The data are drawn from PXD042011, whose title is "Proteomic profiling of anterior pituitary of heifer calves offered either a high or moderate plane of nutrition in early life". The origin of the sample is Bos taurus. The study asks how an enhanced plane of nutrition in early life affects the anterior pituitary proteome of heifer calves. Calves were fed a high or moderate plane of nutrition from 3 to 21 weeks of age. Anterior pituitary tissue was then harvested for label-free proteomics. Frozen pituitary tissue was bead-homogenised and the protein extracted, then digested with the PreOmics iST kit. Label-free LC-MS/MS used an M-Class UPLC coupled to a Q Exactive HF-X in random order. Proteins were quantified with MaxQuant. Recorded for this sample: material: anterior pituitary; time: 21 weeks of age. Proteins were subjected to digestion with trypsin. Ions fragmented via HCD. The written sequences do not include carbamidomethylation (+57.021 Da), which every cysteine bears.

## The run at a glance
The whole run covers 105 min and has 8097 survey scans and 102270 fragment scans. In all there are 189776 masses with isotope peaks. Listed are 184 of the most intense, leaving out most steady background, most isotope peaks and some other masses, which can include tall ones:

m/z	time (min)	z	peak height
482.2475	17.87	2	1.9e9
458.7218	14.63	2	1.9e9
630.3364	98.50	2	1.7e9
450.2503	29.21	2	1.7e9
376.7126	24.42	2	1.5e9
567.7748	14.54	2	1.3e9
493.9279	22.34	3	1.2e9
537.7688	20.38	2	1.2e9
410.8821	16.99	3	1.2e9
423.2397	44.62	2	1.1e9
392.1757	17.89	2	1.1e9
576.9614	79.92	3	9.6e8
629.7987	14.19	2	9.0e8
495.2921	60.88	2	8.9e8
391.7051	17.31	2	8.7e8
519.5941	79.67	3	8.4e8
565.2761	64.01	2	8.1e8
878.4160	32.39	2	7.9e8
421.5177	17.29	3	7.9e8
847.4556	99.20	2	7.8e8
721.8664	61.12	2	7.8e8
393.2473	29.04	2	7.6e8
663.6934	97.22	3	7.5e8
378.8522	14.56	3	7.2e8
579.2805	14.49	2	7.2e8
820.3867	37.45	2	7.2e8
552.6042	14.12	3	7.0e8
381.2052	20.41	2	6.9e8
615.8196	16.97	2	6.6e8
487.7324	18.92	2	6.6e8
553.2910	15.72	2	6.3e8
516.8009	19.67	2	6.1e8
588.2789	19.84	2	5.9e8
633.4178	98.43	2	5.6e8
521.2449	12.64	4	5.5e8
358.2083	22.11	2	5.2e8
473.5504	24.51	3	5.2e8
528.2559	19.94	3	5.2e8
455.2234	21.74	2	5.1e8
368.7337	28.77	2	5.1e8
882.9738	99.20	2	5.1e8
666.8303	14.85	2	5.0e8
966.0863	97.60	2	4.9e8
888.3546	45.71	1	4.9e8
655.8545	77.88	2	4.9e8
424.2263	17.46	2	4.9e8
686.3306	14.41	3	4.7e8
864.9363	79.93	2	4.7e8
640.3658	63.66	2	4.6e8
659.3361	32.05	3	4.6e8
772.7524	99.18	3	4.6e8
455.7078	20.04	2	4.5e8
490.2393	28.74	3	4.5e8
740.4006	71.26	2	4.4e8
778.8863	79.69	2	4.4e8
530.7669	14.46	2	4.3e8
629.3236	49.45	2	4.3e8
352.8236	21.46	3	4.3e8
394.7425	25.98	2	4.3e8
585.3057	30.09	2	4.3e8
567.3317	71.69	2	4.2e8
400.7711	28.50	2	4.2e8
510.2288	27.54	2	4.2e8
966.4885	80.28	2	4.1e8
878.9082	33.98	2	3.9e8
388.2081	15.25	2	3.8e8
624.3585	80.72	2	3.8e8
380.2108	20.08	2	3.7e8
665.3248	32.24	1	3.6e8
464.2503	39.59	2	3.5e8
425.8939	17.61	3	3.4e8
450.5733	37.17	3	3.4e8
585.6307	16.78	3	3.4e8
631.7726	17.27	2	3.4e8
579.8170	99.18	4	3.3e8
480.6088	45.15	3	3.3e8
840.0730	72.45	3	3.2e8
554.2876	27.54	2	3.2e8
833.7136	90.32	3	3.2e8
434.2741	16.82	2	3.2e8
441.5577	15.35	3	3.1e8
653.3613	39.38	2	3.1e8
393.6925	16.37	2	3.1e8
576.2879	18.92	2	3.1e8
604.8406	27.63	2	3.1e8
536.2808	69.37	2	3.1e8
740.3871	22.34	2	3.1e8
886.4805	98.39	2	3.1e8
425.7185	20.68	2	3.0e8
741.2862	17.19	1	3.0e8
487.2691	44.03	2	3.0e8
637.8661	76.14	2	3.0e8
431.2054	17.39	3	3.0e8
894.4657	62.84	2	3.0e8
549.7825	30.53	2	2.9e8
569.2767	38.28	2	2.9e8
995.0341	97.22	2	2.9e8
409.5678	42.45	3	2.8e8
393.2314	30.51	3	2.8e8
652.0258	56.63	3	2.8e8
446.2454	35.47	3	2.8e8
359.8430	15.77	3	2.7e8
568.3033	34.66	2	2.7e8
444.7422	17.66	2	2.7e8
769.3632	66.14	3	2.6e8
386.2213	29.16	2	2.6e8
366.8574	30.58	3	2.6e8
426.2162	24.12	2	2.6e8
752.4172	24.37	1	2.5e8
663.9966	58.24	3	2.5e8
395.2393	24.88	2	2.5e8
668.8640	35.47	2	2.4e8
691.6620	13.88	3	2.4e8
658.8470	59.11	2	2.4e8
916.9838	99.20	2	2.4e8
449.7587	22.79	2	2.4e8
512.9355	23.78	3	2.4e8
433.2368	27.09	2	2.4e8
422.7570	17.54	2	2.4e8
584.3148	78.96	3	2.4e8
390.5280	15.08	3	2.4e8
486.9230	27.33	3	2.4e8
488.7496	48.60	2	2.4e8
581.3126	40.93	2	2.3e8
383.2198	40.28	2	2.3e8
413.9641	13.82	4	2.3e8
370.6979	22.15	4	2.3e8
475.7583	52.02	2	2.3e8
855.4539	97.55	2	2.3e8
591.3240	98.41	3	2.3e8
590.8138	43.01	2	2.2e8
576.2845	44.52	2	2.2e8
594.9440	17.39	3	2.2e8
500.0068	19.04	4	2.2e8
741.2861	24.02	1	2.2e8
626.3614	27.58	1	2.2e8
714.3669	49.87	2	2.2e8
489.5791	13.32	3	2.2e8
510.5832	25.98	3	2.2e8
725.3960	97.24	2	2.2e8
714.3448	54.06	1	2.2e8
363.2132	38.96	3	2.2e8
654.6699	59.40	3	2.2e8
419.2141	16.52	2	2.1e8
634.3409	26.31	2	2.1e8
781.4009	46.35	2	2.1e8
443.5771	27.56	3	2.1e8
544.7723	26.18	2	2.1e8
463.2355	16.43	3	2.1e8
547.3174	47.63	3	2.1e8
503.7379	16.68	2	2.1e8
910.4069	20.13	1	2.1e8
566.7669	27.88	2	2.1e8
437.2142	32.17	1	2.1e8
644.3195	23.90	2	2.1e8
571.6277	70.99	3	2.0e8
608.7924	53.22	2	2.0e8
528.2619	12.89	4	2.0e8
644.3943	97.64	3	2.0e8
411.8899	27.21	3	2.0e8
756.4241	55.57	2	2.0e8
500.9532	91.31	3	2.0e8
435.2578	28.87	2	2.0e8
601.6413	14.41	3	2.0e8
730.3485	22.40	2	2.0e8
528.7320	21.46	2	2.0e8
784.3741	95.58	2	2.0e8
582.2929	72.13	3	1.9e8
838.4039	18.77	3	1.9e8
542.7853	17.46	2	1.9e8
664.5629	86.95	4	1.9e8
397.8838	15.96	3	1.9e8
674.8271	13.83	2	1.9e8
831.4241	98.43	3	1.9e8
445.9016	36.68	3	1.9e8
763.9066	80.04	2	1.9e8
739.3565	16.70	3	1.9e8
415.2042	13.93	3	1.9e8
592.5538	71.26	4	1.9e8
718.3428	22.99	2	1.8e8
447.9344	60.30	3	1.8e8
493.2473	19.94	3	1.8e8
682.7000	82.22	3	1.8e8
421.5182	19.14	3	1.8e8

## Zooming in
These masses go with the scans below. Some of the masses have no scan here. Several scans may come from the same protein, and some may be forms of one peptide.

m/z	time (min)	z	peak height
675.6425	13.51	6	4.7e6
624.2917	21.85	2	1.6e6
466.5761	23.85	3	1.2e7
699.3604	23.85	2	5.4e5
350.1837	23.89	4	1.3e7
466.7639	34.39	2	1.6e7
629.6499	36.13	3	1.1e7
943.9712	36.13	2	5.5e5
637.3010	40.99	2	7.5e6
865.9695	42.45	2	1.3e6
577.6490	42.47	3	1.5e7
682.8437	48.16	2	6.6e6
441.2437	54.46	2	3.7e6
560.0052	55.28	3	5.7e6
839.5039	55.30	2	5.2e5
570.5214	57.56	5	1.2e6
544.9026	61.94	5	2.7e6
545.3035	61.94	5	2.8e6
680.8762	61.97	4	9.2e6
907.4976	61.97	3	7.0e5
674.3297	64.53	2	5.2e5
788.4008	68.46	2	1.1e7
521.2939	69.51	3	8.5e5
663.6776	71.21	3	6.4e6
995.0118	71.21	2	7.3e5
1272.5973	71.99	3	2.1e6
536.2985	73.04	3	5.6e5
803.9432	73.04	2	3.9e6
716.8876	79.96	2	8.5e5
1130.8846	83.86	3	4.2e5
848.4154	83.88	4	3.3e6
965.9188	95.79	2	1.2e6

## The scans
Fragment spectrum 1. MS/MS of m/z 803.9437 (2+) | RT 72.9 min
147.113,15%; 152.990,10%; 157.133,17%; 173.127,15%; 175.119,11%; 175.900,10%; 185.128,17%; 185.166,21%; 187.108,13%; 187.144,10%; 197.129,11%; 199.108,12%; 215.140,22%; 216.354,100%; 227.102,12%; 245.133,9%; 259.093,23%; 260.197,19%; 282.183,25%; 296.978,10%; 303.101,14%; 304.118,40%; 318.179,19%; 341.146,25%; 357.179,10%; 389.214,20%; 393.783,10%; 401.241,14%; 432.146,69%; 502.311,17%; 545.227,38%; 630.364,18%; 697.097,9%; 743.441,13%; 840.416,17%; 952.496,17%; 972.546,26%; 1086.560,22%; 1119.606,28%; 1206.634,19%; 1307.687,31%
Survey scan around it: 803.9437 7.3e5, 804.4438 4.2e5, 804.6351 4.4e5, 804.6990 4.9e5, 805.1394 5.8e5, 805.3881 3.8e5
Annotation:
  147.113 y1
  318.179 y3
  389.214 y4
  630.364 y6
  743.441 y7
  972.546 y9
  1119.606 y10
  1206.634 y11
  1307.687 y12
  187.108 b2
  401.241 b4
  282.183 b3-H2O
Candidate: VSITSFTQLQLAGNK - almost certain, 99%

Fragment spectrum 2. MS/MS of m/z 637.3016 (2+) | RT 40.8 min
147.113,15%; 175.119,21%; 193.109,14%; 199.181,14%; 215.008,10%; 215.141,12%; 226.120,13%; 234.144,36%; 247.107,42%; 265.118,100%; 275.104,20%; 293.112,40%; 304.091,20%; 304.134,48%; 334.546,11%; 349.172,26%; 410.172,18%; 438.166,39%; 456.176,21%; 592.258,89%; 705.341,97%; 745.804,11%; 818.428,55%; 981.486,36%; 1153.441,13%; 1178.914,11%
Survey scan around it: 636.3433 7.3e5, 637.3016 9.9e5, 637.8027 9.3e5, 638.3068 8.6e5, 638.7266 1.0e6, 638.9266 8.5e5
Annotation:
  147.113 y1
  234.144 y2
  349.172 y3
  592.258 y5
  705.341 y6
  818.428 y7
  981.486 y8
  293.112 b2
  456.176 b3
  275.104 b2-H2O
  438.166 b3-H2O
  265.118 a2
Candidate: EYYLINEDSK - almost certain, 99%

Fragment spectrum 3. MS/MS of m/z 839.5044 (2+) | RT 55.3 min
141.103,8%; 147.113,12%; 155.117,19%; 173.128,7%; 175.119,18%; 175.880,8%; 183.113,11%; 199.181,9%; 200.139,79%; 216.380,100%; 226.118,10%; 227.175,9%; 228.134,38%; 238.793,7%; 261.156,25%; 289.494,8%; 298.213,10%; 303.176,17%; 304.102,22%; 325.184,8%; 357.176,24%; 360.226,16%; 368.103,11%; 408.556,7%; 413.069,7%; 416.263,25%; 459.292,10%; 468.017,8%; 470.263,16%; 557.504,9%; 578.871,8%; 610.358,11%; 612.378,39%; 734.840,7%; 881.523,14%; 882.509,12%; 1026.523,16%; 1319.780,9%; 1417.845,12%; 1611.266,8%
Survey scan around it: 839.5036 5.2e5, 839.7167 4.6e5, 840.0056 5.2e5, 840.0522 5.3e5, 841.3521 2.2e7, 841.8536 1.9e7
Annotation:
  147.113 y1
  261.156 y2
  360.226 y3
  459.292 y4
  227.175 b2
  298.213 b3
  881.523 b8
  610.358 b11 2+
  1417.845 b13
  199.181 a2
Candidate: ILAVDNRVPQIVVNK - almost certain, 99%

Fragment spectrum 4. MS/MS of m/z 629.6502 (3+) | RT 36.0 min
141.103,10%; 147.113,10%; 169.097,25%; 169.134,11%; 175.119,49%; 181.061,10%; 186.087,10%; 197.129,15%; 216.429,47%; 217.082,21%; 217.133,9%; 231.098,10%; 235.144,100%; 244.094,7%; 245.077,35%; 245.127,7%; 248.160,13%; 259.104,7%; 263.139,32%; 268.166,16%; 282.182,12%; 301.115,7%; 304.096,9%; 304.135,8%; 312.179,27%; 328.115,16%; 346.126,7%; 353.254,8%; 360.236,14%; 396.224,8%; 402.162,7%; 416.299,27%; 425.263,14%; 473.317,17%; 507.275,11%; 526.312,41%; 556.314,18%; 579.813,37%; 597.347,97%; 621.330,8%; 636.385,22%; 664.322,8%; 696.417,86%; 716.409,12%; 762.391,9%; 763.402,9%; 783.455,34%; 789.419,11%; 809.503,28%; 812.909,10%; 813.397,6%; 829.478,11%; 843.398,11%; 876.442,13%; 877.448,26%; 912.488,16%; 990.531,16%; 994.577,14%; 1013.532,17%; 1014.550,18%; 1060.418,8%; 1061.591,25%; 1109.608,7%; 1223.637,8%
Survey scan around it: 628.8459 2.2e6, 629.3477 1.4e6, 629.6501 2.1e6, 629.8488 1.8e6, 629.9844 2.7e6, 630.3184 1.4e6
Annotation:
  175.119 y1
  312.179 y2
  425.263 y3
  526.312 y4
  597.347 y5
  696.417 y6
  809.503 y7
  994.577 y9
  1109.608 y10
  1223.637 y11
  762.391 y14 2+
  812.909 y15 2+
  263.139 b2
  245.127 b2-H2O
  235.144 a2
  186.087 internal GQ
  244.094 internal NE
  301.115 internal GNE
  402.162 internal TGNE
Candidate: VYTGNENDGQIVATIHR - almost certain, 99%

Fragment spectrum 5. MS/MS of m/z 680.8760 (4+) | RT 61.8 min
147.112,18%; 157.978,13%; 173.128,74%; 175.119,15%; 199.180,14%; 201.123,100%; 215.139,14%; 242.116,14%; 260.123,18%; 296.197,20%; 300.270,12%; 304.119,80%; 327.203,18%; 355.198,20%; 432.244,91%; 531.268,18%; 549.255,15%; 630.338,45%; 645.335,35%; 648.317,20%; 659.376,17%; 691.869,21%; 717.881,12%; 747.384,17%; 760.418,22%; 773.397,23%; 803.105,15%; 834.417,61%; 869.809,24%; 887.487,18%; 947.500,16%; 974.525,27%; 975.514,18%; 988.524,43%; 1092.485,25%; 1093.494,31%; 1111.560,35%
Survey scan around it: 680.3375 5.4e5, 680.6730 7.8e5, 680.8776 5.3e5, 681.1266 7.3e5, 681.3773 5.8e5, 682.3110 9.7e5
Annotation:
  147.112 y1
  549.255 y5
  648.317 y6
  747.384 y7
  974.525 y9
  1111.560 y10
  803.105 y22 3+
  869.809 y24 3+
  201.123 b2
  296.197 b3-H2O
  173.128 a2
  327.203 internal NLV
Candidate: ISISDVDNKKPVVTIHNLVVSEGEK - highly likely, 90%

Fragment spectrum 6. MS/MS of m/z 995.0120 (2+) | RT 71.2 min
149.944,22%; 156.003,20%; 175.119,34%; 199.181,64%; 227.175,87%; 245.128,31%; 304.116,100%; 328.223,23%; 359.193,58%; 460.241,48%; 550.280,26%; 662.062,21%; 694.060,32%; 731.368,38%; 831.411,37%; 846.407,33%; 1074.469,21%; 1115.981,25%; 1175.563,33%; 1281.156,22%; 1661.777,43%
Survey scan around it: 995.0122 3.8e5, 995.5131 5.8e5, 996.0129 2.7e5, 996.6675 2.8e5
Annotation:
  359.193 y3
  460.241 y4
  731.368 y6
  846.407 y7
  1175.563 y10
  831.411 y14 2+
  227.175 b2
  328.223 b3
  199.181 a2
  245.128 internal PF
Candidate: LITPFELTVEDRDTPDK - highly likely, 90%

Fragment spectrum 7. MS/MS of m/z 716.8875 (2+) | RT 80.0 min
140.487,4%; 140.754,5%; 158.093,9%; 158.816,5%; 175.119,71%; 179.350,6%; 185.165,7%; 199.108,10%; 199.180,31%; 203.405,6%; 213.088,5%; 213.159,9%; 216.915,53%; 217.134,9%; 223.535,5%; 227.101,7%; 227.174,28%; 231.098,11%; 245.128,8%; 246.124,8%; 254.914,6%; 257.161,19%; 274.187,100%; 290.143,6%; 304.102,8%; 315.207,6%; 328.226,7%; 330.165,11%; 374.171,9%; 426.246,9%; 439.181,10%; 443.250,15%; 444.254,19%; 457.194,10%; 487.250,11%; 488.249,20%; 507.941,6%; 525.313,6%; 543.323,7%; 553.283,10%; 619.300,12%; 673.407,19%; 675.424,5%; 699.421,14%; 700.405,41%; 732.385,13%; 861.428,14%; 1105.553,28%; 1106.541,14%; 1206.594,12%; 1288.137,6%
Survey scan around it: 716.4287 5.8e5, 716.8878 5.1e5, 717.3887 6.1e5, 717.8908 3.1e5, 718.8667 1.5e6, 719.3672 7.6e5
Relative to scan 6, the neutral mass is about 556.25 Da lighter. Recurring here: that scan's b2 and b3. Shifted by that mass, divided by the ion's charge: scan 6's y6 to 175.119 (y1 here), y10 to 619.300 (y5 here), y14 2+ to 553.283 (y9 2+ here).
Annotation:
  175.119 y1
  290.143 y2
  619.300 y5
  732.385 y6
  861.428 y7
  1105.553 y9
  553.283 y9 2+
  1206.594 y10
  227.174 b2
  328.226 b3
  158.093 y1-NH3
  199.180 a2
  330.165 internal TVE
  374.171 internal PFE
  443.250 internal ELTV
  487.250 internal PFEL
Candidate: LITPFELTVEDR - almost certain, 99%

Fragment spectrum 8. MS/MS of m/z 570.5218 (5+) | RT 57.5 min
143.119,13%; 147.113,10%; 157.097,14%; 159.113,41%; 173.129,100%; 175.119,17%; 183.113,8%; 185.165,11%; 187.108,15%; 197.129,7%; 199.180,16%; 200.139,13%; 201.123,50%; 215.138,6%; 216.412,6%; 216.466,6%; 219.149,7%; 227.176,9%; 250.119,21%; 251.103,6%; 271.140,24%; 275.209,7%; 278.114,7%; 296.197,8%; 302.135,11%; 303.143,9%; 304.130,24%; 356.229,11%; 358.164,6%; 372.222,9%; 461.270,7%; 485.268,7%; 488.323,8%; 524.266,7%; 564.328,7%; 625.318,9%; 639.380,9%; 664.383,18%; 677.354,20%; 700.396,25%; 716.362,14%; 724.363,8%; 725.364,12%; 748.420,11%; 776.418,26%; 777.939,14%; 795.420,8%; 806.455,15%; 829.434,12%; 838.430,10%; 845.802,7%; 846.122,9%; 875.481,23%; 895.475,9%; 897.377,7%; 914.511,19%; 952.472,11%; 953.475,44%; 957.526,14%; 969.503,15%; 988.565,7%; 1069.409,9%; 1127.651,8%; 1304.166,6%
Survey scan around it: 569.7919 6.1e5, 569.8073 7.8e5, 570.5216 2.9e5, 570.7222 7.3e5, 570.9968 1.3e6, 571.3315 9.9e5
Compared with scan 5, this peptide measures about 128.10 Da heavier. Shared peaks include scan 5's b2 and y1. Shifted by that mass, divided by the ion's charge: that scan's y5 to 677.354 (y6 here), y6 to 776.418 (y7 here), y7 to 875.481 (y8 here), y22 3+ to 845.802 (y23 3+ here).
Annotation:
  147.113 y1
  275.209 y2
  461.270 y4
  677.354 y6
  776.418 y7
  875.481 y8
  988.565 y9
  485.268 y13 3+
  845.802 y23 3+
  201.123 b2
  183.113 b2-H2O
  296.197 b3-H2O
  173.129 a2
  302.135 internal SDV
Candidate: ISISDVDNKKPVVTIHNLVVSEGEKK - highly likely, 90%

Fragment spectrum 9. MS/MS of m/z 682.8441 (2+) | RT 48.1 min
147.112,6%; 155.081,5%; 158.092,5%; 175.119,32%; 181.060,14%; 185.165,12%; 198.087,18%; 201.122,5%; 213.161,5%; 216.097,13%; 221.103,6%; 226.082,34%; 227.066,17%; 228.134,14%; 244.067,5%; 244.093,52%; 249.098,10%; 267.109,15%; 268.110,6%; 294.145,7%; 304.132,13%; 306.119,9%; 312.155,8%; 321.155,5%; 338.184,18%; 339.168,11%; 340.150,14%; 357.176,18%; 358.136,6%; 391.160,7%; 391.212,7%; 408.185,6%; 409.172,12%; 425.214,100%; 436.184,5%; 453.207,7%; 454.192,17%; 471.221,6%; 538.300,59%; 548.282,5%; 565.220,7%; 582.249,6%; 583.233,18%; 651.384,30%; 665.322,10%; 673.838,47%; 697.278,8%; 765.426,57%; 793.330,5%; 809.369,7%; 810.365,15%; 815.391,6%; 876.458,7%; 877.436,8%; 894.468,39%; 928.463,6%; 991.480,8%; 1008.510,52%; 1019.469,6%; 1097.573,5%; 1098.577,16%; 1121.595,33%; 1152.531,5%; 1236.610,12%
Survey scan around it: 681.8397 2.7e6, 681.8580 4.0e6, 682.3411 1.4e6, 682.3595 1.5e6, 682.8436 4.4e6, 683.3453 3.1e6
Annotation:
  175.119 y1
  338.184 y2
  425.214 y3
  538.300 y4
  651.384 y5
  765.426 y6
  894.468 y7
  1008.510 y8
  1121.595 y9
  244.093 b2
  357.176 b3
  471.221 b4
  158.092 y1-NH3
  321.155 y2-NH3
  408.185 y3-NH3
  876.458 y7-H2O
  877.436 y7-NH3
  991.480 y8-NH3
  226.082 b2-H2O
  227.066 b2-NH3
  339.168 b3-H2O
  340.150 b3-NH3
  453.207 b4-H2O
  454.192 b4-NH3
  582.249 b5-H2O
  583.233 b5-NH3
  697.278 b6-NH3
  810.365 b7-NH3
  216.097 a2
  673.838 precursor-H2O 2+
  201.122 internal IS
  228.134 internal LN
  358.136 internal NEN
Candidate: QDLNENLISYR - almost certain, 99%

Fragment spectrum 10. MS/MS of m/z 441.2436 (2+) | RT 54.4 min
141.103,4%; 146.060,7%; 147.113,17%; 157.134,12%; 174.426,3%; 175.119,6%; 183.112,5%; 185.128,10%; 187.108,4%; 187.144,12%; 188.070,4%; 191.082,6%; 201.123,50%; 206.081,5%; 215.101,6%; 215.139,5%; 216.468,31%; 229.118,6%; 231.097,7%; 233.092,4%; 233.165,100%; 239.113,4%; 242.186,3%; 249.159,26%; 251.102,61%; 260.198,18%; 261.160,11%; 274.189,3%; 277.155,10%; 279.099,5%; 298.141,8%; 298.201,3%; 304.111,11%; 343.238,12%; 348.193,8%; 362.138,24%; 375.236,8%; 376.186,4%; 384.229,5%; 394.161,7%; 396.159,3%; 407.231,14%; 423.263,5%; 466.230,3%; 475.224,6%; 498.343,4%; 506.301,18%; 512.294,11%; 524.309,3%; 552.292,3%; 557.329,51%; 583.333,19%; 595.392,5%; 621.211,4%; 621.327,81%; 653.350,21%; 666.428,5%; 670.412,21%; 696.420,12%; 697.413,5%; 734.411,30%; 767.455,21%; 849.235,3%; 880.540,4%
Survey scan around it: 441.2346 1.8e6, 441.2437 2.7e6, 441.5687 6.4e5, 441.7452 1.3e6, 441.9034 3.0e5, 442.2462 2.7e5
Annotation:
  147.113 y1
  260.198 y2
  407.231 y3
  506.301 y4
  621.327 y5
  734.411 y6
  261.160 b2
  376.186 b3
  242.186 y2-H2O
  557.329 y5-CH4SO
  670.412 y6-CH4SO
  233.165 a2
  348.193 a3
  362.138 internal DVM[+15.9949]
  475.224 internal LDVM[+15.9949]
Candidate: FLDVM[+15.9949]LK - almost certain, 99%
Probable second peptide in the scan: DYYLALAHTVR, charge 3, m/z 441.23; its peaks: y1 175.119, y2 274.189, b2 279.099, y3 375.236, y4 512.294, y5 583.333, y6 696.420, y7 767.455, y8 880.540

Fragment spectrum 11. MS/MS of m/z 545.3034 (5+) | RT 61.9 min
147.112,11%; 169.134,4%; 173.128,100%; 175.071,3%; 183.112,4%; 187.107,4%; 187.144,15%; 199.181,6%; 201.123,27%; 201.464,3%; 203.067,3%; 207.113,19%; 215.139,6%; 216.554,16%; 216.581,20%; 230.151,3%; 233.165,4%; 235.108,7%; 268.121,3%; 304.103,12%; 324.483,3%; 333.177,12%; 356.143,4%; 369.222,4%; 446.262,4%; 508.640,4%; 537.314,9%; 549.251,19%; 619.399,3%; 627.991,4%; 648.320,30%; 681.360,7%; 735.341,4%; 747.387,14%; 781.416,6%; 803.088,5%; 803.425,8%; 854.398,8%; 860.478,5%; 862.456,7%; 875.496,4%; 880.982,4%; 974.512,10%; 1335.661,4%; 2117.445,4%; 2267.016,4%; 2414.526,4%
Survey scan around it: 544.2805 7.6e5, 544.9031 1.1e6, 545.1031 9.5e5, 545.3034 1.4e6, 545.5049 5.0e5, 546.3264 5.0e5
Annotation:
  147.112 y1
  333.177 y3
  549.251 y5
  648.320 y6
  747.387 y7
  860.478 y8
  974.512 y9
  803.088 y22 3+
  201.123 b2
  537.314 b15 3+
  183.112 b2-H2O
  173.128 a2
  175.071 internal SD-CO
  187.107 internal VS
  187.144 internal TI-CO
  203.067 internal SD
  215.139 internal TI
  803.425 y22 3+ 13C
Candidate: ISISDVDNKKPVVTIHNLVVSEGEK selected as M+2 - highly likely, 90%

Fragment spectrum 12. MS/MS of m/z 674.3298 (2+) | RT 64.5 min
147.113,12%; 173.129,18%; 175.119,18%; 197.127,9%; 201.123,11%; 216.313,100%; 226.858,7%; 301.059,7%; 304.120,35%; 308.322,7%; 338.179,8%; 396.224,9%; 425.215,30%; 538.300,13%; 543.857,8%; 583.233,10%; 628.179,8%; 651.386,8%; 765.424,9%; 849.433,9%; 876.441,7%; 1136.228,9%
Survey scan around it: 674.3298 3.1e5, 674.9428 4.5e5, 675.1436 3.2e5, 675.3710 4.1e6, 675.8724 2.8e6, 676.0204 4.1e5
Relative to scan 9, the neutral mass is about 17.03 Da lighter. The peaks in common include that scan's y1, y2, y3, y4, y5 and y6.
Annotation:
  175.119 y1
  338.179 y2
  425.215 y3
  538.300 y4
  651.386 y5
  765.424 y6
  583.233 b5
  876.441 y7-H2O
Candidate: [-17.0265]-QDLNENLISYR - almost certain, 99%

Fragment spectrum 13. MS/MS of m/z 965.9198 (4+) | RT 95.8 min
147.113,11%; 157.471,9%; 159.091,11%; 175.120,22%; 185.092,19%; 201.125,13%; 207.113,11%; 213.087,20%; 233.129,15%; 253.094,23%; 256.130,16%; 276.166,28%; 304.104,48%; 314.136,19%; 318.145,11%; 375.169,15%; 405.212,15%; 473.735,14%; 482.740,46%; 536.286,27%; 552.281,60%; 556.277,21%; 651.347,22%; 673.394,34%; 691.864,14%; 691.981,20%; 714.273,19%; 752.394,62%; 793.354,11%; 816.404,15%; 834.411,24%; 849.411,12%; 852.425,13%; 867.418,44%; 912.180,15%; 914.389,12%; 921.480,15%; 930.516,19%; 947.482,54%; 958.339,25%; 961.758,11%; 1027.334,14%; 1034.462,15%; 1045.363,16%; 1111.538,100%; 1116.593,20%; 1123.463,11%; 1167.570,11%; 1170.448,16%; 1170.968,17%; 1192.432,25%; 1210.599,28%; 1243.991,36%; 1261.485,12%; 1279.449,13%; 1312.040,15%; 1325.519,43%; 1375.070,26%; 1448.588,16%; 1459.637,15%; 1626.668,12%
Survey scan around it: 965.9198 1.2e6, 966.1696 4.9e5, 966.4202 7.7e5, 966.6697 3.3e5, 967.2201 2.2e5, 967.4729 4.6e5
Annotation:
  175.120 y1
  276.166 y2
  405.212 y3
  552.281 y4
  651.347 y5
  752.394 y6
  867.418 y7
  482.740 y8 2+
  1111.538 y9
  556.277 y9 2+
  1210.599 y10
  253.094 b2
  714.273 b7
  958.339 b9
  1045.363 b10
  1192.432 b11
  1279.449 b12
  1626.668 b15
  1170.448 b22 2+
  1243.991 b23 2+
  1325.519 b24 2+
  1375.070 b25 2+
  1448.588 b26 2+
  849.411 y7-H2O
  473.735 y8-H2O 2+
  1261.485 b12-H2O
  185.092 internal PD-CO
  201.125 internal TV
  213.087 internal PD
  314.136 internal PDT
Candidate: HDGTESSEDSFSFTVTDGSHTDFYVFPDTVFETR selected as M+1 - almost certain, 99%

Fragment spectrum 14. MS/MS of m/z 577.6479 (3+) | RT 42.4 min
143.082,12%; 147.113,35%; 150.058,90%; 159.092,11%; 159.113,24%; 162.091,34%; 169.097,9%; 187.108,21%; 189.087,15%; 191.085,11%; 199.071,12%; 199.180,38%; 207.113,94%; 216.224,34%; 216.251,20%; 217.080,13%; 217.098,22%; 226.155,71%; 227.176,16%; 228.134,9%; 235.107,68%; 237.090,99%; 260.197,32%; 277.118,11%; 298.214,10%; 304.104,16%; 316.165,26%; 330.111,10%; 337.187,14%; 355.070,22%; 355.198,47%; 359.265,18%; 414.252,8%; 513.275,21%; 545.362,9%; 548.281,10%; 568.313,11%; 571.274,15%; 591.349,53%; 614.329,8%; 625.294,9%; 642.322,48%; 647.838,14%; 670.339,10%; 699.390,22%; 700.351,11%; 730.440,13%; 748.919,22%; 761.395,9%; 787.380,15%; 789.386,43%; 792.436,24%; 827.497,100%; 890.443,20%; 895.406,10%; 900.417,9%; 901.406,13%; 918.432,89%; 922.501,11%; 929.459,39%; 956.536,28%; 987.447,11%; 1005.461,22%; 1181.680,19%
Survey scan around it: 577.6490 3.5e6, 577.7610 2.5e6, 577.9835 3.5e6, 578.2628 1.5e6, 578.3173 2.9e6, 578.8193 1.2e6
Annotation:
  147.113 y1
  260.197 y2
  359.265 y3
  545.362 y5
  730.440 y7
  827.497 y8
  414.252 y8 2+
  956.536 y9
  1181.680 y11
  591.349 y11 2+
  699.390 y13 2+
  748.919 y14 2+
  792.436 y15 2+
  235.107 b2
  217.098 b2-H2O
  316.165 b3-H2O
  207.113 a2
  337.187 internal EPK-H2O
  355.198 internal EPK
Candidate: FSVSEPKEPGQSVVIK - almost certain, 99%

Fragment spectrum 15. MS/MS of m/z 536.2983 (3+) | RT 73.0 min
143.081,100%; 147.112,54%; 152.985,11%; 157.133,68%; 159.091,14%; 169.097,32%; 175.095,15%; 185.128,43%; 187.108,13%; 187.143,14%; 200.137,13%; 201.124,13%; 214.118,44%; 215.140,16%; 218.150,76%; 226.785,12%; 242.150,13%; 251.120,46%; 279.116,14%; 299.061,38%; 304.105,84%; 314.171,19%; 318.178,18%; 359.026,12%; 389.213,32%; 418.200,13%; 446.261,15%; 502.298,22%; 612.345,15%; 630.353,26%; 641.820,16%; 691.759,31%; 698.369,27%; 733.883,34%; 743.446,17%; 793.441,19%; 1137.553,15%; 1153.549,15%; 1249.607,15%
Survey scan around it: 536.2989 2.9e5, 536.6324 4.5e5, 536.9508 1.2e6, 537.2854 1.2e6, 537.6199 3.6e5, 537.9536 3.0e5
The same neutral mass as scan 1, in a different charge state and at about the same time. Recurring here: scan 1's b2, y1, y3, y4, y6 and y7.
Annotation:
  147.112 y1
  318.178 y3
  389.213 y4
  502.298 y5
  630.353 y6
  743.446 y7
  187.108 b2
  169.097 b2-H2O
Candidate: VSITSFTQLQLAGNK - almost certain, 99%

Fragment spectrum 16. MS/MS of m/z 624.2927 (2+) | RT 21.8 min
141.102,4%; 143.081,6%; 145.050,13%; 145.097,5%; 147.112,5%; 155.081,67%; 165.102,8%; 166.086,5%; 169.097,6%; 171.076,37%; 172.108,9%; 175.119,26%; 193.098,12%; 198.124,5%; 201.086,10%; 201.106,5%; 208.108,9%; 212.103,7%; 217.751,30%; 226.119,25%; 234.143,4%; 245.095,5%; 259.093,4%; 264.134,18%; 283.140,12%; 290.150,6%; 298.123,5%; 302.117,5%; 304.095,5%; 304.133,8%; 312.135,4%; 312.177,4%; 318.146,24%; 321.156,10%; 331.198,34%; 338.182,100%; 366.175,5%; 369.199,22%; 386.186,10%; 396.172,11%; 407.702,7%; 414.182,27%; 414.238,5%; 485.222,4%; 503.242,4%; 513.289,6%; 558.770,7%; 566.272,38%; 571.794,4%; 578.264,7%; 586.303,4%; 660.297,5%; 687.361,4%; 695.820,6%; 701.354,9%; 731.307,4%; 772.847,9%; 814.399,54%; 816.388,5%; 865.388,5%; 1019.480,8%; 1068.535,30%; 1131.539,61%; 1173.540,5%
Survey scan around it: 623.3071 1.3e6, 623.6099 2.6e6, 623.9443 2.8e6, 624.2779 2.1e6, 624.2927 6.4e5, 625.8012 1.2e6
Annotation:
  147.112 y1
  234.143 y2
  331.198 y3
  503.242 y5
  687.361 y7
  1019.480 y10
  558.770 y11 2+
  312.135 b3-CH4SO
  201.106 a2
Candidate: MPM[+15.9949]NAALGDPSK - highly likely, 85%; alternatively none of these - less likely, 15%

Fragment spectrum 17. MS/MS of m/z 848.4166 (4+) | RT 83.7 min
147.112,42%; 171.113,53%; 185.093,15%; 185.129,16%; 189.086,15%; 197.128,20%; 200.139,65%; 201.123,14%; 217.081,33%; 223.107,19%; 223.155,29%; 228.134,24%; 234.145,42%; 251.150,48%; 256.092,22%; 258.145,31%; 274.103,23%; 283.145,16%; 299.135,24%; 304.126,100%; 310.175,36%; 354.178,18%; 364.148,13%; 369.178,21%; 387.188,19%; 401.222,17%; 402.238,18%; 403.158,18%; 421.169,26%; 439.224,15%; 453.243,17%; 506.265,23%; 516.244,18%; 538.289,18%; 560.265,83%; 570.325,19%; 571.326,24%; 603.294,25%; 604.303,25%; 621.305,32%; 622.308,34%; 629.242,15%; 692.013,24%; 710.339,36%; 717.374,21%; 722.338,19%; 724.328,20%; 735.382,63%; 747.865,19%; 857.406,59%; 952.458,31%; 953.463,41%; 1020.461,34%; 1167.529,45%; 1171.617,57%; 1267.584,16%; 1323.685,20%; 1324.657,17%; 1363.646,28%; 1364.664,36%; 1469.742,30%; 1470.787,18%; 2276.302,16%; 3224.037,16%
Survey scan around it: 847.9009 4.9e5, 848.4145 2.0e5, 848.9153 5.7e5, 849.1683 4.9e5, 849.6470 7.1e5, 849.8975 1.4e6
Annotation:
  147.112 y1
  310.175 y2
  439.224 y3
  538.289 y4
  710.339 y6
  857.406 y7
  1020.461 y8
  1167.529 y9
  1363.646 y11
  171.113 b2
  258.145 b3
  387.188 b4
  369.178 b4-H2O
  516.244 b5-H2O
  256.092 internal GSE-H2O
  274.103 internal GSE
  354.178 internal PGAQ
  364.148 internal SEF
  421.169 internal GSEF
  453.243 internal PGAQV
Candidate: IGSEFPGAQVTIKPDKDDEPVFYFGDVEYK - highly likely, 90%

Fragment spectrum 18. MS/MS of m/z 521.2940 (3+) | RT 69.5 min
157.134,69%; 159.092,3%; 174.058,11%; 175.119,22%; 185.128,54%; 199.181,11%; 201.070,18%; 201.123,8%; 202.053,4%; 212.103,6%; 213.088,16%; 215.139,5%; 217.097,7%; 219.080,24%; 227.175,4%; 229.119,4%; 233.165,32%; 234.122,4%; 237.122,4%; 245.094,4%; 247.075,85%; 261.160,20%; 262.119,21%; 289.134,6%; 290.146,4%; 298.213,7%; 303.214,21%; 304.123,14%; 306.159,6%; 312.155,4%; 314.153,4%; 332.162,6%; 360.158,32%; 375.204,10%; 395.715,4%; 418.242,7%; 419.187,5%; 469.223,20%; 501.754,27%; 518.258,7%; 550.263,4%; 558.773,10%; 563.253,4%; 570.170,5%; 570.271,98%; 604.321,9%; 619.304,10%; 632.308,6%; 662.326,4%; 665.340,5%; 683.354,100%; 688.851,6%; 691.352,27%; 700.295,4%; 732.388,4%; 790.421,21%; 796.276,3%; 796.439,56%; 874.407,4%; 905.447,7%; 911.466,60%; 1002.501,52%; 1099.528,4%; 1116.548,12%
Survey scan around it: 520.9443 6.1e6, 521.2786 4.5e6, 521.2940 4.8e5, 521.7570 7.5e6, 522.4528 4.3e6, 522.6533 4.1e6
Annotation:
  175.119 y1
  290.146 y2
  419.187 y3
  518.258 y4
  619.304 y5
  732.388 y6
Candidate: KLITPFELTVEDR selected as M+1 - about even, 55%; alternatively none of these - about even, 45%

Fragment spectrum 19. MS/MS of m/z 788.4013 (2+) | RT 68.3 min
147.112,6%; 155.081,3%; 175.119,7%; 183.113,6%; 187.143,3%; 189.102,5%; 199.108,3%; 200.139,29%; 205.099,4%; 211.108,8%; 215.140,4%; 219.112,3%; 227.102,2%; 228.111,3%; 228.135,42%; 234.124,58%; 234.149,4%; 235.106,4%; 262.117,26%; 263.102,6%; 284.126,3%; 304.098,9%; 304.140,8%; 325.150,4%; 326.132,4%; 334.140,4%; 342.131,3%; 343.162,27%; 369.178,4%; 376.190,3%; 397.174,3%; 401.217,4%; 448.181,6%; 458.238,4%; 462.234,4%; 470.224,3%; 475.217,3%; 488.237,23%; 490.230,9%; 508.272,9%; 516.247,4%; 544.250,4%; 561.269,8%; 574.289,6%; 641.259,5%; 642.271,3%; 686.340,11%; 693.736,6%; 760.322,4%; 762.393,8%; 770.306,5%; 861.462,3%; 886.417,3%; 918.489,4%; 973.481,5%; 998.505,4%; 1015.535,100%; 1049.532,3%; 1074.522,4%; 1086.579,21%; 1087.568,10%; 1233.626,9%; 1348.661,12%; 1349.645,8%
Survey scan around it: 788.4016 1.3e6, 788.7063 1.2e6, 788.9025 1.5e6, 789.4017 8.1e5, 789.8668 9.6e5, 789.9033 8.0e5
Annotation:
  175.119 y1
  762.393 y6
  861.462 y7
  918.489 y8
  1015.535 y9
  508.272 y9 2+
  1086.579 y10
  1348.661 y12
  228.135 b2
  343.162 b3
  490.230 b4
  561.269 b5
  998.505 y9-NH3
  211.108 b2-NH3
  325.150 b3-H2O
  326.132 b3-NH3
  200.139 a2
  462.234 a4
  155.081 internal PG
  187.143 internal TI-CO
  215.140 internal TI
  219.112 internal FA
  235.106 internal DF-CO
  263.102 internal DF
  334.140 internal DFA
  376.190 internal LDF
Candidate: NLDFAPGVNMQTIR - almost certain, 99%

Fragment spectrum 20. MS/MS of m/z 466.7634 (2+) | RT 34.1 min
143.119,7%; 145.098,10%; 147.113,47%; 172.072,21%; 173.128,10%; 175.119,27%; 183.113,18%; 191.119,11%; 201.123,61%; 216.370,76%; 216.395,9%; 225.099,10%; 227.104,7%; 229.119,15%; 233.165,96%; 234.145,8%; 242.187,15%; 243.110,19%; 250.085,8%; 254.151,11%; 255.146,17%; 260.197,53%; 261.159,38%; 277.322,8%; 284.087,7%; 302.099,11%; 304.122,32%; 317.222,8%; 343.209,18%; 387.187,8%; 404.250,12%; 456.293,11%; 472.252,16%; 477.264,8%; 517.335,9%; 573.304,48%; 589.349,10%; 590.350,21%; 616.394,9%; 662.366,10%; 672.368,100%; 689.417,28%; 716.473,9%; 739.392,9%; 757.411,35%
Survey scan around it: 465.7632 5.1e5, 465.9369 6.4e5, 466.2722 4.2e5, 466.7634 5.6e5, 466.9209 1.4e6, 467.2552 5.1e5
Annotation:
  175.119 y1
  343.209 y3
  472.252 y4
  573.304 y5
  672.368 y6
  261.159 b2
  255.146 y2-NH3
  233.165 a2
Candidate: FIVTEAPR - almost certain, 98%

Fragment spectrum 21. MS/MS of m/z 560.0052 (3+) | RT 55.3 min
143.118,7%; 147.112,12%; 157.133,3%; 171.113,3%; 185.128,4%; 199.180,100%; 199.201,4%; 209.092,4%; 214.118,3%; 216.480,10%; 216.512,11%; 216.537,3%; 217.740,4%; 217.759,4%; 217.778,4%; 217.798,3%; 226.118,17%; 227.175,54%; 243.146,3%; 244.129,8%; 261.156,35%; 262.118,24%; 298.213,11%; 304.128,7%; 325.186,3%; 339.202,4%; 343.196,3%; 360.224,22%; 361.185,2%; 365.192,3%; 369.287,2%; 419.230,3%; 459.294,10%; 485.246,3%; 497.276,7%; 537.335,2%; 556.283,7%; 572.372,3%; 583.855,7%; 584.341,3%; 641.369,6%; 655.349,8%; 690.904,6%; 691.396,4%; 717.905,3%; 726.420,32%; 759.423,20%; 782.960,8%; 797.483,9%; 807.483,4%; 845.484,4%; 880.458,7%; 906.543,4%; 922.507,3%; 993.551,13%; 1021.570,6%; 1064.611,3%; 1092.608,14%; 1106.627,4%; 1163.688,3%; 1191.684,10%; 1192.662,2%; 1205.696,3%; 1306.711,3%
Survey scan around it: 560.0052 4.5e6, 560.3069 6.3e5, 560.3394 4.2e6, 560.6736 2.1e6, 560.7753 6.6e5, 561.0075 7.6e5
Same neutral mass as scan 3, in a different charge state and at about the same time. Recurring here: that scan's b2, b3, y1, y2, y3 and y4.
Annotation:
  147.112 y1
  261.156 y2
  360.224 y3
  459.294 y4
  572.372 y5
  797.483 y7
  583.855 y10 2+
  641.369 y11 2+
  690.904 y12 2+
  726.420 y13 2+
  782.960 y14 2+
  227.175 b2
  298.213 b3
  1106.627 b10
  243.146 y2-H2O
  244.129 y2-NH3
  343.196 y3-NH3
  717.905 y13-NH3 2+
  199.180 a2
  143.118 internal AV-CO
  157.133 internal LA-CO
  171.113 internal AV
  185.128 internal LA
  214.118 internal VN
  226.118 internal PQ
  325.186 internal VPQ
  339.202 internal PQI
  485.246 internal VDNR
Candidate: ILAVDNRVPQIVVNK - almost certain, 99%

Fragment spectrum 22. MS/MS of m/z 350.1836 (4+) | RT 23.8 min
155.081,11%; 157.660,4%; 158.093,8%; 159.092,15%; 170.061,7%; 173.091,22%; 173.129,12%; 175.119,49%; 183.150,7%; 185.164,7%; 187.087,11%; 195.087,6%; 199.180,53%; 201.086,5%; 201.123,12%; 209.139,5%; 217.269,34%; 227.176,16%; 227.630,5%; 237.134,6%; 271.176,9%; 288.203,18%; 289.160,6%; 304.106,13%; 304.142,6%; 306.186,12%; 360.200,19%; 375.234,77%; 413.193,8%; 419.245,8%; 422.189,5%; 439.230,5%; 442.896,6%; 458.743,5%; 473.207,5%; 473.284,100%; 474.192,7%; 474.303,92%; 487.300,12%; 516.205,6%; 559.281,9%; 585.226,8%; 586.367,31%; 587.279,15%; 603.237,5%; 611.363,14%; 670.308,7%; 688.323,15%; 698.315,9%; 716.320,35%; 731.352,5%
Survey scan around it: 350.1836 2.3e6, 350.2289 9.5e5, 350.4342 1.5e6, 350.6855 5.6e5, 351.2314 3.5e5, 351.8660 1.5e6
Annotation:
  175.119 y1
  288.203 y2
  375.234 y3
  474.303 y4
  611.363 y5
  306.186 y5 2+
  442.896 y11 3+
  201.086 b2
  158.093 y1-NH3
  271.176 y2-NH3
  173.091 a2
  474.192 internal DRDS
  516.205 internal EDRD
Candidate: AEDRDSLHVSLR - almost certain, 99%

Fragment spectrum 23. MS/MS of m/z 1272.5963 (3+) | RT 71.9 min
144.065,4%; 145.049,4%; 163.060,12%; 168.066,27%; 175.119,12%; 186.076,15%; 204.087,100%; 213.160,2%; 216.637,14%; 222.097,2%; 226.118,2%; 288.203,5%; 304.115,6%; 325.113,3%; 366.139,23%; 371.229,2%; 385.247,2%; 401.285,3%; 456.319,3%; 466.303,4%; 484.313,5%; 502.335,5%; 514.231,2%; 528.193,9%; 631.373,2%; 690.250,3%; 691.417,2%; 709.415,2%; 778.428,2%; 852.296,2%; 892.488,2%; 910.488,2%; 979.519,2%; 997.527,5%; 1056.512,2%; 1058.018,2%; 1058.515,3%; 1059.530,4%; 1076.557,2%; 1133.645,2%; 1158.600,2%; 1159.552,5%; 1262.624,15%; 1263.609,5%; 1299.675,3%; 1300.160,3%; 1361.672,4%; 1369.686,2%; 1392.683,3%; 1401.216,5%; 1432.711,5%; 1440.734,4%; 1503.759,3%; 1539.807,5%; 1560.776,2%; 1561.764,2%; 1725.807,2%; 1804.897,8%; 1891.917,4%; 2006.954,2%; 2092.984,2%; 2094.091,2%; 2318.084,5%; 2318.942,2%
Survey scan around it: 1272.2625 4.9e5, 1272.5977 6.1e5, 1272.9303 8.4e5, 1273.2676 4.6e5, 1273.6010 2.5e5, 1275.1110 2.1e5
Annotation:
  175.119 y1
  288.203 y2
  401.285 y3
  502.335 y4
  631.373 y5
  1059.530 y9
  1158.600 y10
  1058.018 y20 2+
  213.160 b2
  484.313 b5
  709.415 b7
  910.488 b9
  997.527 b10
  1369.686 b14
  1440.734 b15
  1539.807 b16
  466.303 b5-H2O
  691.417 b7-H2O
  892.488 b9-H2O
  979.519 b10-H2O
  1076.557 b11-H2O
  456.319 a5
  144.065 HexNAc fragment oxonium
  168.066 HexNAc-2H2O oxonium
  186.076 HexNAc-H2O oxonium
  204.087 HexNAc oxonium
  366.139 HexHexNAc oxonium
  528.193 Hex2HexNAc oxonium
  1299.675 Y0 2+
  1401.216 Y1 2+
  226.118 internal PQ
  371.229 internal VLGT
  1058.515 y20 2+ 13C
Candidate: LVLGTPQSNSPFGAAVGEQN[+1216.4229]ETLIR selected as M+1 - highly likely, 90%

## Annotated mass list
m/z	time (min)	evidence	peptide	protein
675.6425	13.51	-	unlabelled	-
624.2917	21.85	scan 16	MPM[+15.9949]NAALGDPSK	FREM2
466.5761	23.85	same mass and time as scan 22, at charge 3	AEDRDSLHVSLR	FREM2
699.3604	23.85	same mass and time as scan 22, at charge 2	AEDRDSLHVSLR	FREM2
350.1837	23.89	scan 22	AEDRDSLHVSLR	FREM2
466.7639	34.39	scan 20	FIVTEAPR	FREM2
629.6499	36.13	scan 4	VYTGNENDGQIVATIHR	FREM2
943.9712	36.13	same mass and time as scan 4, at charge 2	VYTGNENDGQIVATIHR	FREM2
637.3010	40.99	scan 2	EYYLINEDSK	FREM2
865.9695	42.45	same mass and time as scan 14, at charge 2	FSVSEPKEPGQSVVIK	FREM2
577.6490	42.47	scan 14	FSVSEPKEPGQSVVIK	FREM2
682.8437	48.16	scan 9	QDLNENLISYR	FREM2
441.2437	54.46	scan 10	FLDVM[+15.9949]LK	FREM2
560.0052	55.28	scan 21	ILAVDNRVPQIVVNK	FREM2
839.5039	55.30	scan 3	ILAVDNRVPQIVVNK	FREM2
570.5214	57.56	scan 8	ISISDVDNKKPVVTIHNLVVSEGEKK	FREM2
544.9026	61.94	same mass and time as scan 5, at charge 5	ISISDVDNKKPVVTIHNLVVSEGEK	FREM2
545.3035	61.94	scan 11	ISISDVDNKKPVVTIHNLVVSEGEK selected as M+2	FREM2
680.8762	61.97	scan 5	ISISDVDNKKPVVTIHNLVVSEGEK	FREM2
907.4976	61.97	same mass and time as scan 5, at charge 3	ISISDVDNKKPVVTIHNLVVSEGEK	FREM2
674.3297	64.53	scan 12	[-17.0265]-QDLNENLISYR	FREM2
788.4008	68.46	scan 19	NLDFAPGVNMQTIR	FREM2
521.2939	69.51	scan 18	KLITPFELTVEDR selected as M+1 (uncertain)	FREM2, if the peptide is right
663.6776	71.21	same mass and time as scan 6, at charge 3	LITPFELTVEDRDTPDK	FREM2
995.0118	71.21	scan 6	LITPFELTVEDRDTPDK	FREM2
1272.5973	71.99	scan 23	LVLGTPQSNSPFGAAVGEQN[+1216.4229]ETLIR selected as M+1	FREM2
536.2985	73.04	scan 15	VSITSFTQLQLAGNK	FREM2
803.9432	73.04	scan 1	VSITSFTQLQLAGNK	FREM2
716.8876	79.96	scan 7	LITPFELTVEDR	FREM2
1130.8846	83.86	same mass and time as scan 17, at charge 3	IGSEFPGAQVTIKPDKDDEPVFYFGDVEYK	FREM2
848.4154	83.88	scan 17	IGSEFPGAQVTIKPDKDDEPVFYFGDVEYK	FREM2
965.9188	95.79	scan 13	HDGTESSEDSFSFTVTDGSHTDFYVFPDTVFETR selected as M+1	FREM2

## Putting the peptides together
- Scans 1, 2, 3, 4, 5, 6, 7, 8, 9, 10, 11, 12, 13, 14, 15, 16, 17, 19, 20, 21, 22 and 23: 18 peptides of FRAS1-related extracellular matrix protein 2 (FREM2, F1MFH3). These scans cover residues 1477-1491, 1524-1566, 1595-1639, 1648-1662, 1686-1705, 1776-1792, 1989-2018, 2067-2080, 2104-2115, 2136-2152, 2217-2241 and 2258-2273 of its 3172 residues. Scan 18 may belong here too.